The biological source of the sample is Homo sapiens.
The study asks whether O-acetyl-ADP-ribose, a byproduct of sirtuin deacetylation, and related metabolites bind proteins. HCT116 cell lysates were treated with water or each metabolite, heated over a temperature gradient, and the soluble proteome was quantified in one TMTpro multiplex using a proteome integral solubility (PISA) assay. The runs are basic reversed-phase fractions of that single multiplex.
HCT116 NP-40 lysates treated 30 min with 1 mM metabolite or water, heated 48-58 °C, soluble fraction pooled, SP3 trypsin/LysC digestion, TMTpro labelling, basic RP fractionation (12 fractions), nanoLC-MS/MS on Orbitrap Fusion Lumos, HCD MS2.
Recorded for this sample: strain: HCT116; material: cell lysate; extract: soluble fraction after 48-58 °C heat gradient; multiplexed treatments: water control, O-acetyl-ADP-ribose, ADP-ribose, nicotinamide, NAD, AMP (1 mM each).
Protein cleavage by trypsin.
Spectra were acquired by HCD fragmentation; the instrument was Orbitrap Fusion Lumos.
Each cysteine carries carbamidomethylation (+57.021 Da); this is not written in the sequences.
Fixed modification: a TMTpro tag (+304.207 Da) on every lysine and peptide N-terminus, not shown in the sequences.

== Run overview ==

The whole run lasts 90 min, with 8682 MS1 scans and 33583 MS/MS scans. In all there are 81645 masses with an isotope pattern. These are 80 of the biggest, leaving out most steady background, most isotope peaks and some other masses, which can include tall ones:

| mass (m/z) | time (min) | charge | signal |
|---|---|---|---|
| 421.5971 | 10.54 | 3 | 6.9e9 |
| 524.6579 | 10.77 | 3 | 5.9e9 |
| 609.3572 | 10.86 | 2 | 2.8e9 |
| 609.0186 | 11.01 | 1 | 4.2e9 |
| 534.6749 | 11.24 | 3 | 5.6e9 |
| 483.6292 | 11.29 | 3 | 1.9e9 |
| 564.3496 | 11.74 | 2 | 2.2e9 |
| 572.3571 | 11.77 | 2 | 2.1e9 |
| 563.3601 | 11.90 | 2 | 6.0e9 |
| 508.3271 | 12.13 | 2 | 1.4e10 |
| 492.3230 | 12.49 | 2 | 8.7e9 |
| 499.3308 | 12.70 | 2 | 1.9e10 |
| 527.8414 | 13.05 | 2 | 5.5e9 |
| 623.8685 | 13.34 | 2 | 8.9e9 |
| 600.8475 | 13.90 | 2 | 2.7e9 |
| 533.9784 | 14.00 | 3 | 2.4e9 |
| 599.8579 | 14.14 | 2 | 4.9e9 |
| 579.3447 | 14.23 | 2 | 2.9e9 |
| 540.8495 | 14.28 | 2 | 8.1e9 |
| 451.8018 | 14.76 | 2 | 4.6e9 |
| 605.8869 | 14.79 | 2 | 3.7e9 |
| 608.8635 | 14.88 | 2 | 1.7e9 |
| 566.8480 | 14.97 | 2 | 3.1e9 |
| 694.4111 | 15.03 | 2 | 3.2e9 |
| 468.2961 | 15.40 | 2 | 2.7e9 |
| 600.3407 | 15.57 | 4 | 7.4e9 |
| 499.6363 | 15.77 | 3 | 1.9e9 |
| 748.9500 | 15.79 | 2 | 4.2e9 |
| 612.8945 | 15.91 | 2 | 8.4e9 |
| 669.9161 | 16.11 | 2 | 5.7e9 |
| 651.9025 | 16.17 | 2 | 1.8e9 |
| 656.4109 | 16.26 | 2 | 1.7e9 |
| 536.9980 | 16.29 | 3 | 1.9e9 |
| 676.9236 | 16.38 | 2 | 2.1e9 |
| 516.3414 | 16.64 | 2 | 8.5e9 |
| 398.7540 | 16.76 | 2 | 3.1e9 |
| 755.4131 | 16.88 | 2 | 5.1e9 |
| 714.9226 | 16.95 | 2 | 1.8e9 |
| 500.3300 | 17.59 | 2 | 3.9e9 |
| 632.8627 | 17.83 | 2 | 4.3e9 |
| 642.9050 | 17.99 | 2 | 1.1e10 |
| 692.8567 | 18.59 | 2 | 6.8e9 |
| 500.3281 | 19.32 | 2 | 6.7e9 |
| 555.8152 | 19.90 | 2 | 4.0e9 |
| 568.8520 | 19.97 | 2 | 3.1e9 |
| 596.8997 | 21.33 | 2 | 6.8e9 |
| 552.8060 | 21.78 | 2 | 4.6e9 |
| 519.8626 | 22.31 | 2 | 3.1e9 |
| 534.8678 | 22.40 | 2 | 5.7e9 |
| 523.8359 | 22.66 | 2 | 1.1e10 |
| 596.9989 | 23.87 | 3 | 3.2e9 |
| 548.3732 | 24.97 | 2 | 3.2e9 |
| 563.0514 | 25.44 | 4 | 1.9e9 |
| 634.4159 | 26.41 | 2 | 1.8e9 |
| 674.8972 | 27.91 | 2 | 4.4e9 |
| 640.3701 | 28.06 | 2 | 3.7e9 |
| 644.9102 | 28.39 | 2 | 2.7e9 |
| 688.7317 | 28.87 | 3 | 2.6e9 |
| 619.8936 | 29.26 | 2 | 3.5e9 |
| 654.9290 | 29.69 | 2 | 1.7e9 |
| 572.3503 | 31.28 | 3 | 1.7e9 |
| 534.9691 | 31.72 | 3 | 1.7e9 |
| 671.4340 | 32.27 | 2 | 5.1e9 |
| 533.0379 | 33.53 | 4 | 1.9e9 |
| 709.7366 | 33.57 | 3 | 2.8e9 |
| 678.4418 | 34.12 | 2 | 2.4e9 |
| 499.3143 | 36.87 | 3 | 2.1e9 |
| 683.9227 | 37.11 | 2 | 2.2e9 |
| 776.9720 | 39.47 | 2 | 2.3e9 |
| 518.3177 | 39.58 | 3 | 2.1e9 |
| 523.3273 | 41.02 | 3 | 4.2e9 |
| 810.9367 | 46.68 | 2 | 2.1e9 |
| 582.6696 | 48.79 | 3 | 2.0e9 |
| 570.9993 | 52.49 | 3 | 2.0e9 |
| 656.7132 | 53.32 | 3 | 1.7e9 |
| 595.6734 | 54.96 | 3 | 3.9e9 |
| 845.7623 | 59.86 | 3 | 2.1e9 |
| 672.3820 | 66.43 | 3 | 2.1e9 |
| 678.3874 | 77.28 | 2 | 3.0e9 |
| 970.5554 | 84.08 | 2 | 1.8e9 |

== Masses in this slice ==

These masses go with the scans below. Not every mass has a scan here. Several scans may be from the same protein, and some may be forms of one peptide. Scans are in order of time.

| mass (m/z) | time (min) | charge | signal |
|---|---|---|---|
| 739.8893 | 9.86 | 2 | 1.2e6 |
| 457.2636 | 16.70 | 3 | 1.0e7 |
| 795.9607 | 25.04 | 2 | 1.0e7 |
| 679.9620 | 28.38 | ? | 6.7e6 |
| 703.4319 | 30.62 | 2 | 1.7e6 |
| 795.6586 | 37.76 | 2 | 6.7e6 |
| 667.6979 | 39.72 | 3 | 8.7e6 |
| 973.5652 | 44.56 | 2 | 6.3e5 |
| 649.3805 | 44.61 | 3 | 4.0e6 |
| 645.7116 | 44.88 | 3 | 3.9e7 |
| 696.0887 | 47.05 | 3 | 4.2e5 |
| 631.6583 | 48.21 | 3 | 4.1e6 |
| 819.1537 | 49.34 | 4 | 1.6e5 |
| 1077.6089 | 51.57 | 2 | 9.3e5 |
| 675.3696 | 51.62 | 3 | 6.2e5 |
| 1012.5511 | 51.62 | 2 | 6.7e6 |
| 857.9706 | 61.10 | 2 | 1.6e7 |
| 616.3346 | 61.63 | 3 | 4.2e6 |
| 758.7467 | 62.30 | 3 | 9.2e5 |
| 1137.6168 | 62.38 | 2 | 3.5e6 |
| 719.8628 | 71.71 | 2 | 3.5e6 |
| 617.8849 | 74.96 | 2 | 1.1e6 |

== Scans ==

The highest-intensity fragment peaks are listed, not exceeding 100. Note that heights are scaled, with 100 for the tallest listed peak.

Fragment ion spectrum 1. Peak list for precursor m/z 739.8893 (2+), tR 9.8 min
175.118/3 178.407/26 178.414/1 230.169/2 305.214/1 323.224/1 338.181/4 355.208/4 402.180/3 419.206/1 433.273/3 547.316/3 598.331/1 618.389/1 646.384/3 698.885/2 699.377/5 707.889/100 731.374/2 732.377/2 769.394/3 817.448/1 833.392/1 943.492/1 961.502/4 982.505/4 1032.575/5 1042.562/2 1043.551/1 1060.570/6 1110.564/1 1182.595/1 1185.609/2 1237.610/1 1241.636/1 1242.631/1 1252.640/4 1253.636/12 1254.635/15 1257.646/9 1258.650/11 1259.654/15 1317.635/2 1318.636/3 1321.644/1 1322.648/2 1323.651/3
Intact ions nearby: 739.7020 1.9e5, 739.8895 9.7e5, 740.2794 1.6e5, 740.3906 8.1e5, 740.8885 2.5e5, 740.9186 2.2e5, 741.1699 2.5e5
Peptide candidates:
1) QNVGNGSVPM(+15.99)R 90%
Marked peaks:
y_1	175.118
tag ion	305.214
y_3-64	355.208
y_3-17	402.180
y_3	419.206
b_1	433.273
b_2	547.316
y_6-64	598.331
a_3	618.389
b_3	646.384
precursor-64^2	707.889
precursor-17^2	731.374
y_8-64	769.394
b_5	817.448
y_8	833.392
b_7-18	943.492
b_7	961.502
y_10-64	982.505
a_8	1032.575
b_8-18	1042.562
b_8-17	1043.551
b_8	1060.570

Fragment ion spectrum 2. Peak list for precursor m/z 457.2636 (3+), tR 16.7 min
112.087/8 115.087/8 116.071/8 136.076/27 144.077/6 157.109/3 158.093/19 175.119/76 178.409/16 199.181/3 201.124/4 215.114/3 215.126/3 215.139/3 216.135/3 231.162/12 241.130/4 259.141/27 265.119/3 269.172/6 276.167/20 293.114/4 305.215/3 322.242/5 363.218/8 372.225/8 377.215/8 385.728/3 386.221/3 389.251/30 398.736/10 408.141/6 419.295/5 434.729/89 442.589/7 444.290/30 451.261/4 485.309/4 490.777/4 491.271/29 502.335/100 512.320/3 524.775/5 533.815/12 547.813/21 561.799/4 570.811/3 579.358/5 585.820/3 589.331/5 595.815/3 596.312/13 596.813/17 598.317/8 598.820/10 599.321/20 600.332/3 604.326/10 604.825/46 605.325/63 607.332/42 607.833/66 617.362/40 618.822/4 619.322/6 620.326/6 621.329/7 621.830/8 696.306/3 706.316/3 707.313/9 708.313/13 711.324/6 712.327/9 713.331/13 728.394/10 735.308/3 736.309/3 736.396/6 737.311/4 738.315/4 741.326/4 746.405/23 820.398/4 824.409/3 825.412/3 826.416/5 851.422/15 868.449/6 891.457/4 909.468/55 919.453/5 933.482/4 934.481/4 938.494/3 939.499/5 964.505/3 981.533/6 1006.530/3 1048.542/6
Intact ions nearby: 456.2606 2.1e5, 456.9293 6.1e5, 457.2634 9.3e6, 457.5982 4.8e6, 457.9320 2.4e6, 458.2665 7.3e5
Peptide candidates:
1) RYEDLLTR 99%
Marked peaks:
R-17 immonium	112.087
Y immonium	136.076
y_1-18	157.109
y_1-17	158.093
y_1	175.119
int(LT)	215.139
b_1^2	231.162
y_2-17	259.141
int(YE-28)	265.119
y_2	276.167
int(YE)	293.114
tag ion	305.215
y_3-17	372.225
b_3^2	377.215
y_3	389.251
int(YED)	408.141
b_4^2	434.729
precursor-18^3	451.261
y_4-17	485.309
b_5^2	491.271
y_4	502.335
b_6^2	547.813
b_7-18^2	589.331
y_5-17	600.332
y_5	617.362
y_6-18	728.394
b_3-17	736.396
y_6	746.405
b_4-17	851.422
b_4	868.449
y_7-18	891.457
y_7	909.468
b_5-17	964.505
b_5	981.533

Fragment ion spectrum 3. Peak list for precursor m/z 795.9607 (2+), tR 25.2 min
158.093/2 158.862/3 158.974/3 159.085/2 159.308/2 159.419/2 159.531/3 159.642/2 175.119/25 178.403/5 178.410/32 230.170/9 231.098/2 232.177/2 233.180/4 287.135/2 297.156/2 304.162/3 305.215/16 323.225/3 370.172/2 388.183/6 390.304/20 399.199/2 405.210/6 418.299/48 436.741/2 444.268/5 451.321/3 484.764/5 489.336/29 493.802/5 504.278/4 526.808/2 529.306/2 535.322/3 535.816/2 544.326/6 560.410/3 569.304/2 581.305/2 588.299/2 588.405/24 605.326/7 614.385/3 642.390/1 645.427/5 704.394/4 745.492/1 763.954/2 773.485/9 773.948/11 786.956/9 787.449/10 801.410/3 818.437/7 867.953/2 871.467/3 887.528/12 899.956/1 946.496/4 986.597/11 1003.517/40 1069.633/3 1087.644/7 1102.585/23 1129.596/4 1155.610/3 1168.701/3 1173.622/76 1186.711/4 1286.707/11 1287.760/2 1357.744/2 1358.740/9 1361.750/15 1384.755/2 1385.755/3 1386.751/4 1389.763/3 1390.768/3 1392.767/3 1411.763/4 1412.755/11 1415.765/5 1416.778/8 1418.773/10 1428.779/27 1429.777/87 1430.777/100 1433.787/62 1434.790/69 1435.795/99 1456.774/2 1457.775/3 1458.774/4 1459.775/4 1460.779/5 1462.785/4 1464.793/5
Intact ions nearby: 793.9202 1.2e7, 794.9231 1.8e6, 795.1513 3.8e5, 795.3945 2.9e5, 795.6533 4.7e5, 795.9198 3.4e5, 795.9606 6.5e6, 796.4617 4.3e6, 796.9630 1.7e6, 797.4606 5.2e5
Peptide candidates:
1) IAVGQNVTVTER 99%
Marked peaks:
y_1-17	158.093
y_1	175.119
y_2-17	287.135
y_2	304.162
tag ion	305.215
y_3-17	388.183
a_1	390.304
int(VGQN)	399.199
y_3	405.210
b_1	418.299
b_2	489.336
y_4	504.278
a_3	560.410
y_5-17	588.299
b_3	588.405
y_5	605.326
b_4	645.427
y_6	704.394
a_5	745.492
b_5	773.485
precursor-18^2	786.956
precursor-17^2	787.449
y_7-17	801.410
y_7	818.437
b_6	887.528
y_8	946.496
b_7	986.597
y_9	1003.517
b_8-18	1069.633
b_8	1087.644
y_10	1102.585
y_11-18	1155.610
b_9-18	1168.701
y_11	1173.622
b_9	1186.711
b_10	1287.760

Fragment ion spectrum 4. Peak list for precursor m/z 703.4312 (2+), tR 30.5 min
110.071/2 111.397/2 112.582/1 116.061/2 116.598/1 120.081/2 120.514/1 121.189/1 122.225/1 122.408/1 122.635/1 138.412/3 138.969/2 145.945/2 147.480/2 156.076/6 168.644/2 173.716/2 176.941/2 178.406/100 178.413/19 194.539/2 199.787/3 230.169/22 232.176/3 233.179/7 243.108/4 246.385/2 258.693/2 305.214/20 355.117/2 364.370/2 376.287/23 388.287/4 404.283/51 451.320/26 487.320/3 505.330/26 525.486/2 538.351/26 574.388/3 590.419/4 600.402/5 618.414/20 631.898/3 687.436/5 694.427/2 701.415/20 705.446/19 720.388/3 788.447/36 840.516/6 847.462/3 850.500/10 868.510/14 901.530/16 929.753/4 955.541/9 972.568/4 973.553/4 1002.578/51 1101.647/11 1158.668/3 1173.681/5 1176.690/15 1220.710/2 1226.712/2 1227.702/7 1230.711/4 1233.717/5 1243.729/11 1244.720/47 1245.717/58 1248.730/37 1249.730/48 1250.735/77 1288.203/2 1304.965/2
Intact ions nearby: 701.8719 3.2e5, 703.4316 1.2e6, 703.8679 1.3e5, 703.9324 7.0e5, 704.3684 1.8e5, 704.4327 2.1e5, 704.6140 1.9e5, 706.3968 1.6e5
Peptide candidates:
1) VTLSYSK 99%
Marked peaks:
tag ion	305.214
a_1	376.287
b_1	404.283
y_1	451.320
b_2-18	487.320
b_2	505.330
y_2	538.351
a_3	590.419
b_3-18	600.402
b_3	618.414
b_4-18	687.436
precursor-18^2	694.427
y_3	701.415
b_4	705.446
y_4	788.447
a_5	840.516
b_5-18	850.500
b_5	868.510
y_5	901.530
b_6	955.541
y_6	1002.578

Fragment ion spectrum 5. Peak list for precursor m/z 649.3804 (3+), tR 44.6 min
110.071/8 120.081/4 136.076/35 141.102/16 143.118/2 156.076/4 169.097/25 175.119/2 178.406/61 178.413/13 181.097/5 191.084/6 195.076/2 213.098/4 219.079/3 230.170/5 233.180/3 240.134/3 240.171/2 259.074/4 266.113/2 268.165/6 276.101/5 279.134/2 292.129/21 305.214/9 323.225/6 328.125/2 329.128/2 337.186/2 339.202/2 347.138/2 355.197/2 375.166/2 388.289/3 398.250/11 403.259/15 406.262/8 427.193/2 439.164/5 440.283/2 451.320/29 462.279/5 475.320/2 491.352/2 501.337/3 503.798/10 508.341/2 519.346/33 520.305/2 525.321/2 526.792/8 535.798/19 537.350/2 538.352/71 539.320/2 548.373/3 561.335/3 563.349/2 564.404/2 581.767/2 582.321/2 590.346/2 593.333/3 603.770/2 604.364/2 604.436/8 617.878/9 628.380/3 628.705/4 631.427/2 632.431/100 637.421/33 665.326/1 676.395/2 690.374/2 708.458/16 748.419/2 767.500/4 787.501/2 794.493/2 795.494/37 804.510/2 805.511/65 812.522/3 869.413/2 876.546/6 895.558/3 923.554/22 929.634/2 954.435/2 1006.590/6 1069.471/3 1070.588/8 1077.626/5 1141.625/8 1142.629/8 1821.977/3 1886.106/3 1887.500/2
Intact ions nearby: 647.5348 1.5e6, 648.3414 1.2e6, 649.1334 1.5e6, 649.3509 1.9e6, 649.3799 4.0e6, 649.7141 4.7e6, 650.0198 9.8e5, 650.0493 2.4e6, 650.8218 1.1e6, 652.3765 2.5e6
Peptide candidates:
1) TLIYQM(+15.99)APAVSK 99%
Marked peaks:
Y immonium	136.076
int(AP-28)	141.102
int(AP)	169.097
int(M(+15.99)A-28)	191.084
int(M(+15.99)A)	219.079
int(APA)	240.134
int(PAV)	268.165
int(QM(+15.99))	276.101
int(YQ)	292.129
tag ion	305.214
int(APAV)	339.202
int(QM(+15.99)A)	347.138
int(PAVS)	355.197
y_5^2	403.259
b_1	406.262
int(YQM(+15.99))	439.164
y_1	451.320
a_2	491.352
b_2-18	501.337
b_2	519.346
y_2	538.352
a_3	604.436
b_3	632.431
y_3	637.421
y_4	708.458
a_4	767.500
y_5-18	787.501
b_4	795.494
y_5	805.511
y_6	876.546
a_5	895.558
b_5	923.554
b_6-64	1006.590
b_6	1070.588
b_7-64	1077.626
b_7	1141.625
b_7 13C	1142.629

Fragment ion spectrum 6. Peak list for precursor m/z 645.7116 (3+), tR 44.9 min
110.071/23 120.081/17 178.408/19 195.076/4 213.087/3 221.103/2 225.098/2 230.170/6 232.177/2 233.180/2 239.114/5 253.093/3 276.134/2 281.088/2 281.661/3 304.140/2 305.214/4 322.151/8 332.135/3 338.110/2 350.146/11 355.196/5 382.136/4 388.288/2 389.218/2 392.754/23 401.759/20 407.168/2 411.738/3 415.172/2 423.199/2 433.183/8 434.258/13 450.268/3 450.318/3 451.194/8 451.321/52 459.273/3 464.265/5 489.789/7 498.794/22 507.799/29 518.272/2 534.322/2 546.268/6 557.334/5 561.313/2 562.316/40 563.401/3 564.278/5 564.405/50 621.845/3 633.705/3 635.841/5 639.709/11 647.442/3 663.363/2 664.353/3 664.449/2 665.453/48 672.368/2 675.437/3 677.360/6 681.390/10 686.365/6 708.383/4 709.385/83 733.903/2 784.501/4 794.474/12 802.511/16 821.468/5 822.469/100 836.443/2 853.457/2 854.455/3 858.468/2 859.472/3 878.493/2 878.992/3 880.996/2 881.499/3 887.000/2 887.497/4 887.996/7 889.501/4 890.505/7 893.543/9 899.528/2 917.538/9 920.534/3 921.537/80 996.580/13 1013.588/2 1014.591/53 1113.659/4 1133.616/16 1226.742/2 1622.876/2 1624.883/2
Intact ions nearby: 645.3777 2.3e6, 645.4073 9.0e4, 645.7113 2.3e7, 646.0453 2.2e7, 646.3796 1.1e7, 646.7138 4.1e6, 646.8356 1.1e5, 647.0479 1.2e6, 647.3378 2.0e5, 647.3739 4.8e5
Peptide candidates:
1) EQFLVPDHTIK 99%
Marked peaks:
H immonium	110.071
F immonium	120.081
int(PD)	213.087
int(HT-18)	221.103
int(DH-28)	225.098
int(HT)	239.114
int(DH)	253.093
int(QF)	276.134
tag ion	305.214
int(PDH)	350.146
int(QFL)	389.218
y_4-18^2	392.754
y_4^2	401.759
b_1	434.258
y_5-18^2	450.268
int(PDHT)	451.194
y_1	451.321
y_5^2	459.273
y_6-18^2	498.794
y_6^2	507.799
a_2	534.322
y_7^2	557.334
b_2	562.316
int(PDHTI)	564.278
y_2	564.405
b_8^2	635.841
precursor-18^3	639.709
y_3-18	647.442
y_3	665.453
b_9-18^2	677.360
a_3	681.390
b_9^2	686.365
b_3	709.385
b_10-18^2	733.903
y_4-18	784.501
a_4	794.474
y_4	802.511
b_4	822.469
a_5	893.543
y_5-18	899.528
y_5	917.538
b_5	921.537
y_6-18	996.580
y_6	1014.591
y_7	1113.659
b_7	1133.616
y_8	1226.742

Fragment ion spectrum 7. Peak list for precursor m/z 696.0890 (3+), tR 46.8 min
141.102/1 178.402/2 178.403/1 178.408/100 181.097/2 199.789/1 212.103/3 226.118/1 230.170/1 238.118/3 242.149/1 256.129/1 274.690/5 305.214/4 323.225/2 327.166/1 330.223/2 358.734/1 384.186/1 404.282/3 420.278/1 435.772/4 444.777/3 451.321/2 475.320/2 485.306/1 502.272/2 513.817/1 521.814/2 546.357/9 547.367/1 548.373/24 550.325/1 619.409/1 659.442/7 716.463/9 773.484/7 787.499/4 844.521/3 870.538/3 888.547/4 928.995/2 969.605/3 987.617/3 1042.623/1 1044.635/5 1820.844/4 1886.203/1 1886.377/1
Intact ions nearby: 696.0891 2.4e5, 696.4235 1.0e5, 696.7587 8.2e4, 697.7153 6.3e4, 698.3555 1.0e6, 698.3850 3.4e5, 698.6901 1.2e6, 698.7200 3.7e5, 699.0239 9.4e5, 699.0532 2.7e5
Peptide candidates:
1) VAALQTVGPTAGPAPK 99%
Marked peaks:
int(AGP)	226.118
int(GPT-18)	238.118
int(LQ)	242.149
int(GPT)	256.129
y_2^2	274.690
tag ion	305.214
int(GPTA)	327.166
y_4^2	358.734
b_1	404.282
y_1	451.321
b_2	475.320
y_8^2	521.814
b_3	546.357
y_2	548.373
y_9^2	550.325
y_3	619.409
b_4	659.442
y_4	716.463
y_5	773.484
b_5	787.499
y_6	844.521
b_6-18	870.538
b_6	888.547
b_7-18	969.605
b_7	987.617
y_8	1042.623
b_8	1044.635

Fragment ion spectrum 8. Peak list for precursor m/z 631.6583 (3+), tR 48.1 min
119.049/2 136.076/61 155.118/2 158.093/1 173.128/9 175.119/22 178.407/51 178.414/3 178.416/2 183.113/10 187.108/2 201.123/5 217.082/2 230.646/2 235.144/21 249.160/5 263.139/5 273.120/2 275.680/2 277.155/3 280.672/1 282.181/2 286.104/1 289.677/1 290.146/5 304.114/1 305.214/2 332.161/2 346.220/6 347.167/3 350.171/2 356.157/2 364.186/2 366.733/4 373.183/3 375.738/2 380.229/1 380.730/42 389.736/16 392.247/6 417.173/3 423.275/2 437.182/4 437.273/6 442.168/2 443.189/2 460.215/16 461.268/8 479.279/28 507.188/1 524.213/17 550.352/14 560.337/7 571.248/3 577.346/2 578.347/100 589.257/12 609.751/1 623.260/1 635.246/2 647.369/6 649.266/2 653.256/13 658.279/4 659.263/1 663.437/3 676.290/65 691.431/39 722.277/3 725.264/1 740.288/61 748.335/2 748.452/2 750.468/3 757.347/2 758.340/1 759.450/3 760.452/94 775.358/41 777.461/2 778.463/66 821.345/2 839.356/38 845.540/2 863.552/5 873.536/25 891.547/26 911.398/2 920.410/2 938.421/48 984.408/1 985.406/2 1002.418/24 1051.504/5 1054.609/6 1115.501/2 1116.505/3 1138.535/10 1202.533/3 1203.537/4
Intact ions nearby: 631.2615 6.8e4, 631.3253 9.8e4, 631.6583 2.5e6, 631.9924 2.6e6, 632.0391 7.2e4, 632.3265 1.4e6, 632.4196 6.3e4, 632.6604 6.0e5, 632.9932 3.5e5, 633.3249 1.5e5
Peptide candidates:
1) SSVISIYVSESM(+15.99)DR 99%
Marked peaks:
Y immonium	136.076
y_1-17	158.093
int(IS-28)	173.128
y_1	175.119
int(IS-18)	183.113
int(SV)	187.108
int(IS)	201.123
int(SE)	217.082
int(YV-28)	235.144
int(IY-28)	249.160
int(YV)	263.139
y_2-17	273.120
int(IY)	277.155
int(SES-18)	286.104
y_2	290.146
int(SES)	304.114
tag ion	305.214
int(YVS-18)	332.161
int(YVS)	350.171
int(SIY)	364.186
y_3-64	373.183
b_1	392.247
y_3	437.182
y_4-64	460.215
b_2-18	461.268
b_2	479.279
y_4-17	507.188
y_4	524.213
a_3	550.352
b_3-18	560.337
b_3	578.347
y_5-64	589.257
y_5-18	635.246
y_5	653.256
a_4	663.437
y_6-64	676.290
b_4	691.431
y_6-18	722.277
y_6	740.288
a_5	750.468
b_5-18	760.452
y_7-64	775.358
b_5	778.463
y_7-18	821.345
y_7	839.356
a_6	863.552
b_6-18	873.536
b_6	891.547
y_8-64	938.421
y_8-18	984.408
y_8	1002.418
y_9-64	1051.504
b_7	1054.609
y_9	1115.501
y_9 13C	1116.505
y_10-64	1138.535
y_10	1202.533
y_10 13C	1203.537

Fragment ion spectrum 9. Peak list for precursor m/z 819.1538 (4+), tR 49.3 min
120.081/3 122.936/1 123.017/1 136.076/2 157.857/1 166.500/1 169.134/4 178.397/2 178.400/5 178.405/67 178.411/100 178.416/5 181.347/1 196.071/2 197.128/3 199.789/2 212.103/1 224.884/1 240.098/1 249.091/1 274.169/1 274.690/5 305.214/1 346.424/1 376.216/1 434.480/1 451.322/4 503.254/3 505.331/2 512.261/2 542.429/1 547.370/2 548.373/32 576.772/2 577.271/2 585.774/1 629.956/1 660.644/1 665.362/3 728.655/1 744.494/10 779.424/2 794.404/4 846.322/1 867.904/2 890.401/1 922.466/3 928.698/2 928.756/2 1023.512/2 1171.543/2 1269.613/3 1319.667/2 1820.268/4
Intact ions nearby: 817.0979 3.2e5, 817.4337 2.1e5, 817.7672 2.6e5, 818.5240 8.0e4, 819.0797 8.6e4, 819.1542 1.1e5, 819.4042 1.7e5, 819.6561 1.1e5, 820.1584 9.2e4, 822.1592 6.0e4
Peptide candidates:
1) SLCEQTM(+15.99)VNSENTYSSGSSFPVPK 90%
Marked peaks:
F immonium	120.081
Y immonium	136.076
y_2^2	274.690
tag ion	305.214
y_1	451.322
b_2	505.331
y_2	548.373
b_3	665.362
y_4	744.494
b_4	794.404
b_5	922.466
b_6	1023.512
b_8	1269.613
b_9-64	1319.667

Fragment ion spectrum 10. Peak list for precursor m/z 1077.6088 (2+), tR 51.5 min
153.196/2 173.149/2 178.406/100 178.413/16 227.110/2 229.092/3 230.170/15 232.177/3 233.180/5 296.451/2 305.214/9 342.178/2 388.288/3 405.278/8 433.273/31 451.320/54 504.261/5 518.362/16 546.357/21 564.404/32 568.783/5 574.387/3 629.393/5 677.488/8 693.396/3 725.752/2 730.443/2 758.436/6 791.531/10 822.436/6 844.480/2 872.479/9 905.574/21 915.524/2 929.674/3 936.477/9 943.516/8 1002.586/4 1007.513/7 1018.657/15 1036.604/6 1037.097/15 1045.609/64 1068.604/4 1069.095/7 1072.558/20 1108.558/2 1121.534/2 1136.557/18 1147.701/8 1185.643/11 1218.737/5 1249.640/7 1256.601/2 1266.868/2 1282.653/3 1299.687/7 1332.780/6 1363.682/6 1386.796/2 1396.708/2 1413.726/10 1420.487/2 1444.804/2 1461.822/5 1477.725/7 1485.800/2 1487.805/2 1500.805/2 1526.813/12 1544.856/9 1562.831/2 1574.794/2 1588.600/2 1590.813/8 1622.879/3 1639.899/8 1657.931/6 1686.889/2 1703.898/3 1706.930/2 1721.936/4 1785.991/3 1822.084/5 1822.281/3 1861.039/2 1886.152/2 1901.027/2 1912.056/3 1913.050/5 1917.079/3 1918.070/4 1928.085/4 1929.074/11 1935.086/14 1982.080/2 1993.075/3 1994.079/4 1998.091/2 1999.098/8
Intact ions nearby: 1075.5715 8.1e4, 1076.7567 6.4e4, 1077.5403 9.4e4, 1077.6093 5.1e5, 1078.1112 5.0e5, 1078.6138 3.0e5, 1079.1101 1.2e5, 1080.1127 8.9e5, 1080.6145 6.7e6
Peptide candidates:
1) QIM(+15.99)ENAEINNIIK 99%
Marked peaks:
tag ion	305.214
int(INN)	342.178
a_1	405.278
b_1	433.273
y_1	451.320
a_2	518.362
b_2	546.357
y_2	564.404
b_3-64	629.393
y_3	677.488
b_3	693.396
b_4-64	758.436
y_4	791.531
b_4	822.436
b_5-64	872.479
y_5	905.574
b_5	936.477
b_6-64	943.516
b_6	1007.513
y_6	1018.657
precursor-64^2	1045.609
precursor-18^2	1068.604
precursor-17^2	1069.095
b_7-64	1072.558
a_7	1108.558
b_7	1136.557
y_7	1147.701
b_8-64	1185.643
y_8	1218.737
b_8	1249.640
b_9-64	1299.687
y_9	1332.780
b_9	1363.682
b_10-64	1413.726
y_10-17	1444.804
y_10	1461.822
b_10	1477.725
b_11-64	1526.813
y_11-64	1544.856
b_11	1590.813
b_12-64	1639.899
b_12	1703.898
y_12	1721.936

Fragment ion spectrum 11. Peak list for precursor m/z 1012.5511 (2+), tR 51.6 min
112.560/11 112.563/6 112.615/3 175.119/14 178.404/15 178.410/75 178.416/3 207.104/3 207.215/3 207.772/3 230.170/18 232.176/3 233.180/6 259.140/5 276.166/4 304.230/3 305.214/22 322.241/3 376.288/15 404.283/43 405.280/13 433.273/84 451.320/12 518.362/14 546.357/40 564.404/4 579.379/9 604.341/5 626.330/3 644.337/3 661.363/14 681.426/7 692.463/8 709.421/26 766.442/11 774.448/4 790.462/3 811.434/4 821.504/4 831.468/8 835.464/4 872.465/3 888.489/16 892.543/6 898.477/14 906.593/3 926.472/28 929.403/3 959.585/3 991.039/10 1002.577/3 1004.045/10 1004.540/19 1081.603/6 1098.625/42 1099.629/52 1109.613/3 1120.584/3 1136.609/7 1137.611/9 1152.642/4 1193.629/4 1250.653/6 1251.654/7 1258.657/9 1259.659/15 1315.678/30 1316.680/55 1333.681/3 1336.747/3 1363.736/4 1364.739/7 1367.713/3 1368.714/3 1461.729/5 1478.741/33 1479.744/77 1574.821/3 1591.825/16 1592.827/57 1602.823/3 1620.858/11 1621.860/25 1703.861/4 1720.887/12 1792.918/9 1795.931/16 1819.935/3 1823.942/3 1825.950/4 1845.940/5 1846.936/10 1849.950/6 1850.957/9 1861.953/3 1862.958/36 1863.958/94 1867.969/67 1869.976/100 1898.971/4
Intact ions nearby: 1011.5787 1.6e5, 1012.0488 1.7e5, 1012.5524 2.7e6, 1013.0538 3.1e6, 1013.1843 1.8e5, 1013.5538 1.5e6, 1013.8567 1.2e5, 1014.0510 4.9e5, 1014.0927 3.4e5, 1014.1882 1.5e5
Peptide candidates:
1) QIYGCPLGGIGGGTITR 99%
Marked peaks:
y_1	175.119
y_2-17	259.140
y_2	276.166
tag ion	305.214
a_1	405.280
b_1	433.273
a_2	518.362
b_2	546.357
y_6	604.341
y_7-17	644.337
y_7	661.363
a_3	681.426
b_3	709.421
b_4	766.442
y_8	774.448
y_9	831.468
y_10	888.489
a_5	898.477
b_5	926.472
precursor-17^2	1004.045
precursor-17^2 13C	1004.540
y_12-17	1081.603
y_12	1098.625
y_12 13C	1099.629
b_7	1136.609
b_7 13C	1137.611
b_8	1193.629
b_9	1250.653
b_9 13C	1251.654
y_13	1258.657
y_14	1315.678
b_10	1363.736
y_15	1478.741
y_16	1591.825

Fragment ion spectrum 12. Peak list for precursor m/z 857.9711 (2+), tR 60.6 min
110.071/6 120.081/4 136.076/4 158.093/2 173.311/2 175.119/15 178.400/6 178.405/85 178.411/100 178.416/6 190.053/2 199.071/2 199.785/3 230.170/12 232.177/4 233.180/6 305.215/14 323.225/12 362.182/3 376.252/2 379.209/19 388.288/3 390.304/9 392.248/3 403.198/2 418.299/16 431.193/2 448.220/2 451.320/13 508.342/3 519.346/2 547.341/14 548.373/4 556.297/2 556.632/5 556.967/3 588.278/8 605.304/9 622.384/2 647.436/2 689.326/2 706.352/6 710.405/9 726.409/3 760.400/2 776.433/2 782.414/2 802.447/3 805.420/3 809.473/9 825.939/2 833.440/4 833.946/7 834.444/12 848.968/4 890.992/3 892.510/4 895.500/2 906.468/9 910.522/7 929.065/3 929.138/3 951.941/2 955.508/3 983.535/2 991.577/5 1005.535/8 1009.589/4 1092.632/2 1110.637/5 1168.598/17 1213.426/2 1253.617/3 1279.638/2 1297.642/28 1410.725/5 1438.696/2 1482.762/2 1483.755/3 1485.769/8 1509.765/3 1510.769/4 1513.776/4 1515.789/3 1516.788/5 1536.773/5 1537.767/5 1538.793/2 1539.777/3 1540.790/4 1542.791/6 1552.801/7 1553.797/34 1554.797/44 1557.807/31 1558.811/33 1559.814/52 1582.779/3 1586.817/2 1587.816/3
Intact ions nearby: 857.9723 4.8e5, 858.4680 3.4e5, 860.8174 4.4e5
Peptide candidates:
1) IEYVTVTPEGFR 99%
Marked peaks:
F immonium	120.081
Y immonium	136.076
y_1-17	158.093
y_1	175.119
tag ion	305.215
y_3-17	362.182
y_3	379.209
a_1	390.304
b_1	418.299
int(PEGF)	431.193
a_2	519.346
b_2	547.341
y_5-17	588.278
y_5	605.304
y_6-17	689.326
y_6	706.352
b_3	710.405
y_7	805.420
b_4	809.473
precursor-18^2	848.968
b_5-18	892.510
y_8	906.468
b_5	910.522
b_6-18	991.577
y_9	1005.535
b_6	1009.589
b_7-18	1092.632
b_7	1110.637
y_10	1168.598
y_11-18	1279.638
y_11	1297.642

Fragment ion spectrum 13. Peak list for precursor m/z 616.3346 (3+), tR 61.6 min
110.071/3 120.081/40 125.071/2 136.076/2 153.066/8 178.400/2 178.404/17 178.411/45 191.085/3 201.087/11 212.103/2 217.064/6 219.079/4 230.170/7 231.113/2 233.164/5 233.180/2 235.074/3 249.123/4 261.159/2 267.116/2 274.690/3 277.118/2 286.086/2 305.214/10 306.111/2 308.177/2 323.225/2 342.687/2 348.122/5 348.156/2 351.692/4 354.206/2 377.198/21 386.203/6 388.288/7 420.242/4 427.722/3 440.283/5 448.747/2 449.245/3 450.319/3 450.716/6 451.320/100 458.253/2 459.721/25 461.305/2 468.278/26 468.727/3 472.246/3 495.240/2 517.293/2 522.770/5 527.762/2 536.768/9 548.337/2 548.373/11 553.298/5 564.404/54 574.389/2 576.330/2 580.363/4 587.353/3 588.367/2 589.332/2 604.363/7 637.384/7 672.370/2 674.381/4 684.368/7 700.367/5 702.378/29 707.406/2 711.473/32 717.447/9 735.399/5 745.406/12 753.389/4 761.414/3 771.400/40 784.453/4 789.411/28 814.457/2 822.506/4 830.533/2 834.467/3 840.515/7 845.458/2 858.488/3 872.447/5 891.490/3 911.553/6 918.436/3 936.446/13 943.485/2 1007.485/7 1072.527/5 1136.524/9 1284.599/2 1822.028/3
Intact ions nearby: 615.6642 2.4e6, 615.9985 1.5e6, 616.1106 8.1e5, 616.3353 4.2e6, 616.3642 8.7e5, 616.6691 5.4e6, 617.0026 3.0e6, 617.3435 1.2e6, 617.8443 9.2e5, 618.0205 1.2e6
Peptide candidates:
1) YFSSM(+15.99)AEFLK 99%
Marked peaks:
F immonium	120.081
Y immonium	136.076
int(M(+15.99)A-28)	191.085
int(AE)	201.087
int(SM(+15.99)-18)	217.064
int(M(+15.99)A)	219.079
int(FL-28)	233.164
int(SM(+15.99))	235.074
int(EF-28)	249.123
int(FL)	261.159
int(EF)	277.118
tag ion	305.214
int(SM(+15.99)A)	306.111
int(M(+15.99)AE)	348.122
int(AEF)	348.156
a_1	440.283
y_1	451.320
b_1	468.278
y_2	564.404
a_2	587.353
a_3	674.381
b_3-18	684.368
b_3	702.378
y_3	711.473
a_4	761.414
b_4-18	771.400
b_4	789.411
y_4-18	822.506
y_4	840.515
b_5-64	872.447
y_5	911.553
b_5-18	918.436
b_5	936.446
b_6-64	943.485
b_6	1007.485
b_7-64	1072.527
b_7	1136.524

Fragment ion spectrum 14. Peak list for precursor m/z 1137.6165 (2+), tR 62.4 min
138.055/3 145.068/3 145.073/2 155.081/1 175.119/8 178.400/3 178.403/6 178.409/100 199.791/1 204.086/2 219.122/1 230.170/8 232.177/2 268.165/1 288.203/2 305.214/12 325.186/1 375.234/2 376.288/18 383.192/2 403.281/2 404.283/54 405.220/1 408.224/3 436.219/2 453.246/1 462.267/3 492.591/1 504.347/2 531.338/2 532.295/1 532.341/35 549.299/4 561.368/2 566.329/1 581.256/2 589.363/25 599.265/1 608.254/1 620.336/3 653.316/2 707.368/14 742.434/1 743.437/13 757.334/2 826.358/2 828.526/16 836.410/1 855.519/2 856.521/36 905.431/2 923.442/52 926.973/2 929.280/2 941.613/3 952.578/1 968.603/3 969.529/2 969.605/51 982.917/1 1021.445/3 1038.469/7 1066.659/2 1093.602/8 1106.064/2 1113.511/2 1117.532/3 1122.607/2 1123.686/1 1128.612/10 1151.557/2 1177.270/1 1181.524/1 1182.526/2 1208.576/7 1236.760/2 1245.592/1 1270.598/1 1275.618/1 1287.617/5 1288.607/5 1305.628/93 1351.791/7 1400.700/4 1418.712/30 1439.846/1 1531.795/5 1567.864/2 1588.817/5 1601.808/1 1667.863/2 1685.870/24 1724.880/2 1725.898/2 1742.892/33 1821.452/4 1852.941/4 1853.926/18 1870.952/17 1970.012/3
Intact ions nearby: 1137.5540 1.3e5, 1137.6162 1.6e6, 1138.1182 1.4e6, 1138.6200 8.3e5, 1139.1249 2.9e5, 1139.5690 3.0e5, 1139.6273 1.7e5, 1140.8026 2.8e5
Peptide candidates:
1) VQGPGILPGLDSESASSSIR 99%
Marked peaks:
int(GP)	155.081
y_1	175.119
int(PGI)	268.165
y_2	288.203
tag ion	305.214
int(GPGI)	325.186
y_3	375.234
a_1	376.288
int(PGLD)	383.192
b_1	404.283
y_4	462.267
a_2	504.347
b_2	532.341
y_5	549.299
a_3	561.368
b_3	589.363
int(PGLDSE)	599.265
y_6	620.336
y_13^2	653.316
y_7	707.368
b_5	743.437
a_6	828.526
y_8	836.410
b_6	856.521
y_9-18	905.431
y_9	923.442
y_19-18^2	926.973
a_7	941.613
b_7-17	952.578
b_7	969.605
y_10-17	1021.445
y_10	1038.469
b_8	1066.659
b_9	1123.686
precursor-18^2	1128.612
y_11	1151.557
y_12	1208.576
b_10	1236.760
y_13-18	1287.617
y_13-17	1288.607
y_13	1305.628
b_11	1351.791
y_14-18	1400.700
y_14	1418.712
y_15	1531.795
b_13	1567.864
y_16	1588.817
y_17-18	1667.863
y_17	1685.870
y_18-18	1724.880
y_18	1742.892
y_19-18	1852.941
y_19-17	1853.926
y_19	1870.952
b_18-17	1970.012

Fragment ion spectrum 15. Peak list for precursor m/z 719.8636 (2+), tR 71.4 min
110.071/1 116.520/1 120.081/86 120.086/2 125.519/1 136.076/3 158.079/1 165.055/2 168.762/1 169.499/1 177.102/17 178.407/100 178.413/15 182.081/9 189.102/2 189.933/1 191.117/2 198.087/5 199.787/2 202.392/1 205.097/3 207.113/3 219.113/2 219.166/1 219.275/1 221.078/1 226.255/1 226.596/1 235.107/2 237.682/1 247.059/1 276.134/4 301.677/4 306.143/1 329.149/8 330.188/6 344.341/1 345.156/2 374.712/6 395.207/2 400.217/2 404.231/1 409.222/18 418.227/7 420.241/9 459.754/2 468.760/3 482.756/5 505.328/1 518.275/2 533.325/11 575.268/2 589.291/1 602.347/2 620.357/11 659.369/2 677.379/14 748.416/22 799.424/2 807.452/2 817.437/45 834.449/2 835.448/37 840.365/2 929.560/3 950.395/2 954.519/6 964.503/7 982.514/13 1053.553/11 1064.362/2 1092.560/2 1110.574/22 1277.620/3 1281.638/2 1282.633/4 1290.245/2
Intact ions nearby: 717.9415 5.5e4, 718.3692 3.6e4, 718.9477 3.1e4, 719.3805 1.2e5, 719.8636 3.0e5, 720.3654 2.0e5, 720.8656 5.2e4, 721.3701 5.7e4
Peptide candidates:
1) DISGASFAGFY 99%
Marked peaks:
F immonium	120.081
Y immonium	136.076
int(GF-28)	177.102
y_1	182.081
int(FA-28)	191.117
int(GF)	205.097
int(SF-28)	207.113
int(FA)	219.113
int(SF)	235.107
int(FAG)	276.134
int(ASF)	306.143
y_2	329.149
b_1	420.241
a_2	505.328
b_2	533.325
b_3-18	602.347
b_3	620.357
b_4-18	659.369
b_4	677.379
b_5	748.416
a_6	807.452
b_6-18	817.437
b_6	835.448
a_7	954.519
b_7-18	964.503
b_7	982.514
b_8	1053.553
b_9-18	1092.560
b_9	1110.574

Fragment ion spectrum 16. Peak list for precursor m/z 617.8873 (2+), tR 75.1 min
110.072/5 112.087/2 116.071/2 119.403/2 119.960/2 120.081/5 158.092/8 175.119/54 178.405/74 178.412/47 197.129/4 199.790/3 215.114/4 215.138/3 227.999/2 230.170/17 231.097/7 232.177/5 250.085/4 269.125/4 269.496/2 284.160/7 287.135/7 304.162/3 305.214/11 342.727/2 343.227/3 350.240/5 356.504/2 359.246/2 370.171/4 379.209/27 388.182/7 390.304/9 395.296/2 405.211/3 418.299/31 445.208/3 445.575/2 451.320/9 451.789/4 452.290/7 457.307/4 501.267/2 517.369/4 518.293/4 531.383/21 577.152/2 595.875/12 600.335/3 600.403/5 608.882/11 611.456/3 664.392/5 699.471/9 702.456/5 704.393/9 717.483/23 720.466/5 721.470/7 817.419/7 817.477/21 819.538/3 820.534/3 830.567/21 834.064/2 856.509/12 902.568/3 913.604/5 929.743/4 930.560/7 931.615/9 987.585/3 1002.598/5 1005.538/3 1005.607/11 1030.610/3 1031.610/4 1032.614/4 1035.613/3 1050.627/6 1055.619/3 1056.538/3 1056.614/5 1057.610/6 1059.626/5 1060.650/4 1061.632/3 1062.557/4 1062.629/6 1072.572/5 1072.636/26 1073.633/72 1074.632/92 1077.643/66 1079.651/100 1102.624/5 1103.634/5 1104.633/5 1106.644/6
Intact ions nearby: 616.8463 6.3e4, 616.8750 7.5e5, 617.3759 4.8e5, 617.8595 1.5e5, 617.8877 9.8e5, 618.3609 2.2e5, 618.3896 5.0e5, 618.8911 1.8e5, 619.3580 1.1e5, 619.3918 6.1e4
Peptide candidates:
1) LLSVLTER 99%
Marked peaks:
R-17 immonium	112.087
y_1-17	158.092
y_1	175.119
y_2-17	287.135
y_2	304.162
tag ion	305.214
y_3-17	388.182
a_1	390.304
y_3	405.211
b_1	418.299
y_4-17	501.267
y_4	518.293
b_2	531.383
y_5-17	600.335
b_3-18	600.403
precursor-18^2	608.882
b_4-18	699.471
y_6	704.393
b_4	717.483
y_7	817.477
b_5	830.567
b_6-18	913.604
b_6	931.615
b_7	1060.650

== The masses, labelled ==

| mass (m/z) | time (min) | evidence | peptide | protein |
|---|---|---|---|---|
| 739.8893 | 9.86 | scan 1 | QNVGNGSVPM(+15.99)R | APC |
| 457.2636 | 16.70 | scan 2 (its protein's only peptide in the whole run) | RYEDLLTR | GDF15 (rests on one peptide) |
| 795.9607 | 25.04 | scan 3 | IAVGQNVTVTER | DSG2 |
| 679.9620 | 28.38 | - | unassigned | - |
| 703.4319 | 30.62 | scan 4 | VTLSYSK | WASHC2C |
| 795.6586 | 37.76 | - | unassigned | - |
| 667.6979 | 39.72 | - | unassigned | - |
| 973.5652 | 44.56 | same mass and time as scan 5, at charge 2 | TLIYQM(+15.99)APAVSK | APC |
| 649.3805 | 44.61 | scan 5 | TLIYQM(+15.99)APAVSK | APC |
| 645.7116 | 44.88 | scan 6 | EQFLVPDHTIK | GID4 |
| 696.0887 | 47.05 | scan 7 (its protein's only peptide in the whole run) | VAALQTVGPTAGPAPK | KIAA2013 (rests on one peptide) |
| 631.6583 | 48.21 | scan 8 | SSVISIYVSESM(+15.99)DR | DSG2 |
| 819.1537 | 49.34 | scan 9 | SLCEQTM(+15.99)VNSENTYSSGSSFPVPK | DSG2 |
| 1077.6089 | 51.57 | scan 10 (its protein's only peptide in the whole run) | QIM(+15.99)ENAEINNIIK | TOP2A (or a close relative) (rests on one peptide) |
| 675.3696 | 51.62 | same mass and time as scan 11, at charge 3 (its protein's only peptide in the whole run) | QIYGCPLGGIGGGTITR | GBA2 (rests on one peptide) |
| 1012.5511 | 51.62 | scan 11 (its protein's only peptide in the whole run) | QIYGCPLGGIGGGTITR | GBA2 (rests on one peptide) |
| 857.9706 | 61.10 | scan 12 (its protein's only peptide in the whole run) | IEYVTVTPEGFR | SUPT6H (rests on one peptide) |
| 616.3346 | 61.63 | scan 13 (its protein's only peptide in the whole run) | YFSSM(+15.99)AEFLK | PRPF31 (rests on one peptide) |
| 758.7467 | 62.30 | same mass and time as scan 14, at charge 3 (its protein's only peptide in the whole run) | VQGPGILPGLDSESASSSIR | PACC1 (rests on one peptide) |
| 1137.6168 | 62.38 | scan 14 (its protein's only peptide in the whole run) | VQGPGILPGLDSESASSSIR | PACC1 (rests on one peptide) |
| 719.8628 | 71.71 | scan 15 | DISGASFAGFY | GID4 |
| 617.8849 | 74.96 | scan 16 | LLSVLTER | OPLAH |

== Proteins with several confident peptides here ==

- Scans 1 and 5: 2 peptides of Adenomatous polyposis coli protein (APC, P25054). These scans cover residues 2642-2653 and 2704-2714 of its 2843 residues.
- Scans 3, 8 and 9: 3 peptides of Desmoglein-2 (DSG2, Q14126). These scans cover residues 390-403, 869-892 and 1038-1049 of its 1118 residues.
- Scans 6 and 15: 2 peptides of Glucose-induced degradation protein 4 homolog (GID4, Q8IVV7). These scans cover residues 237-258 of its 300 residues.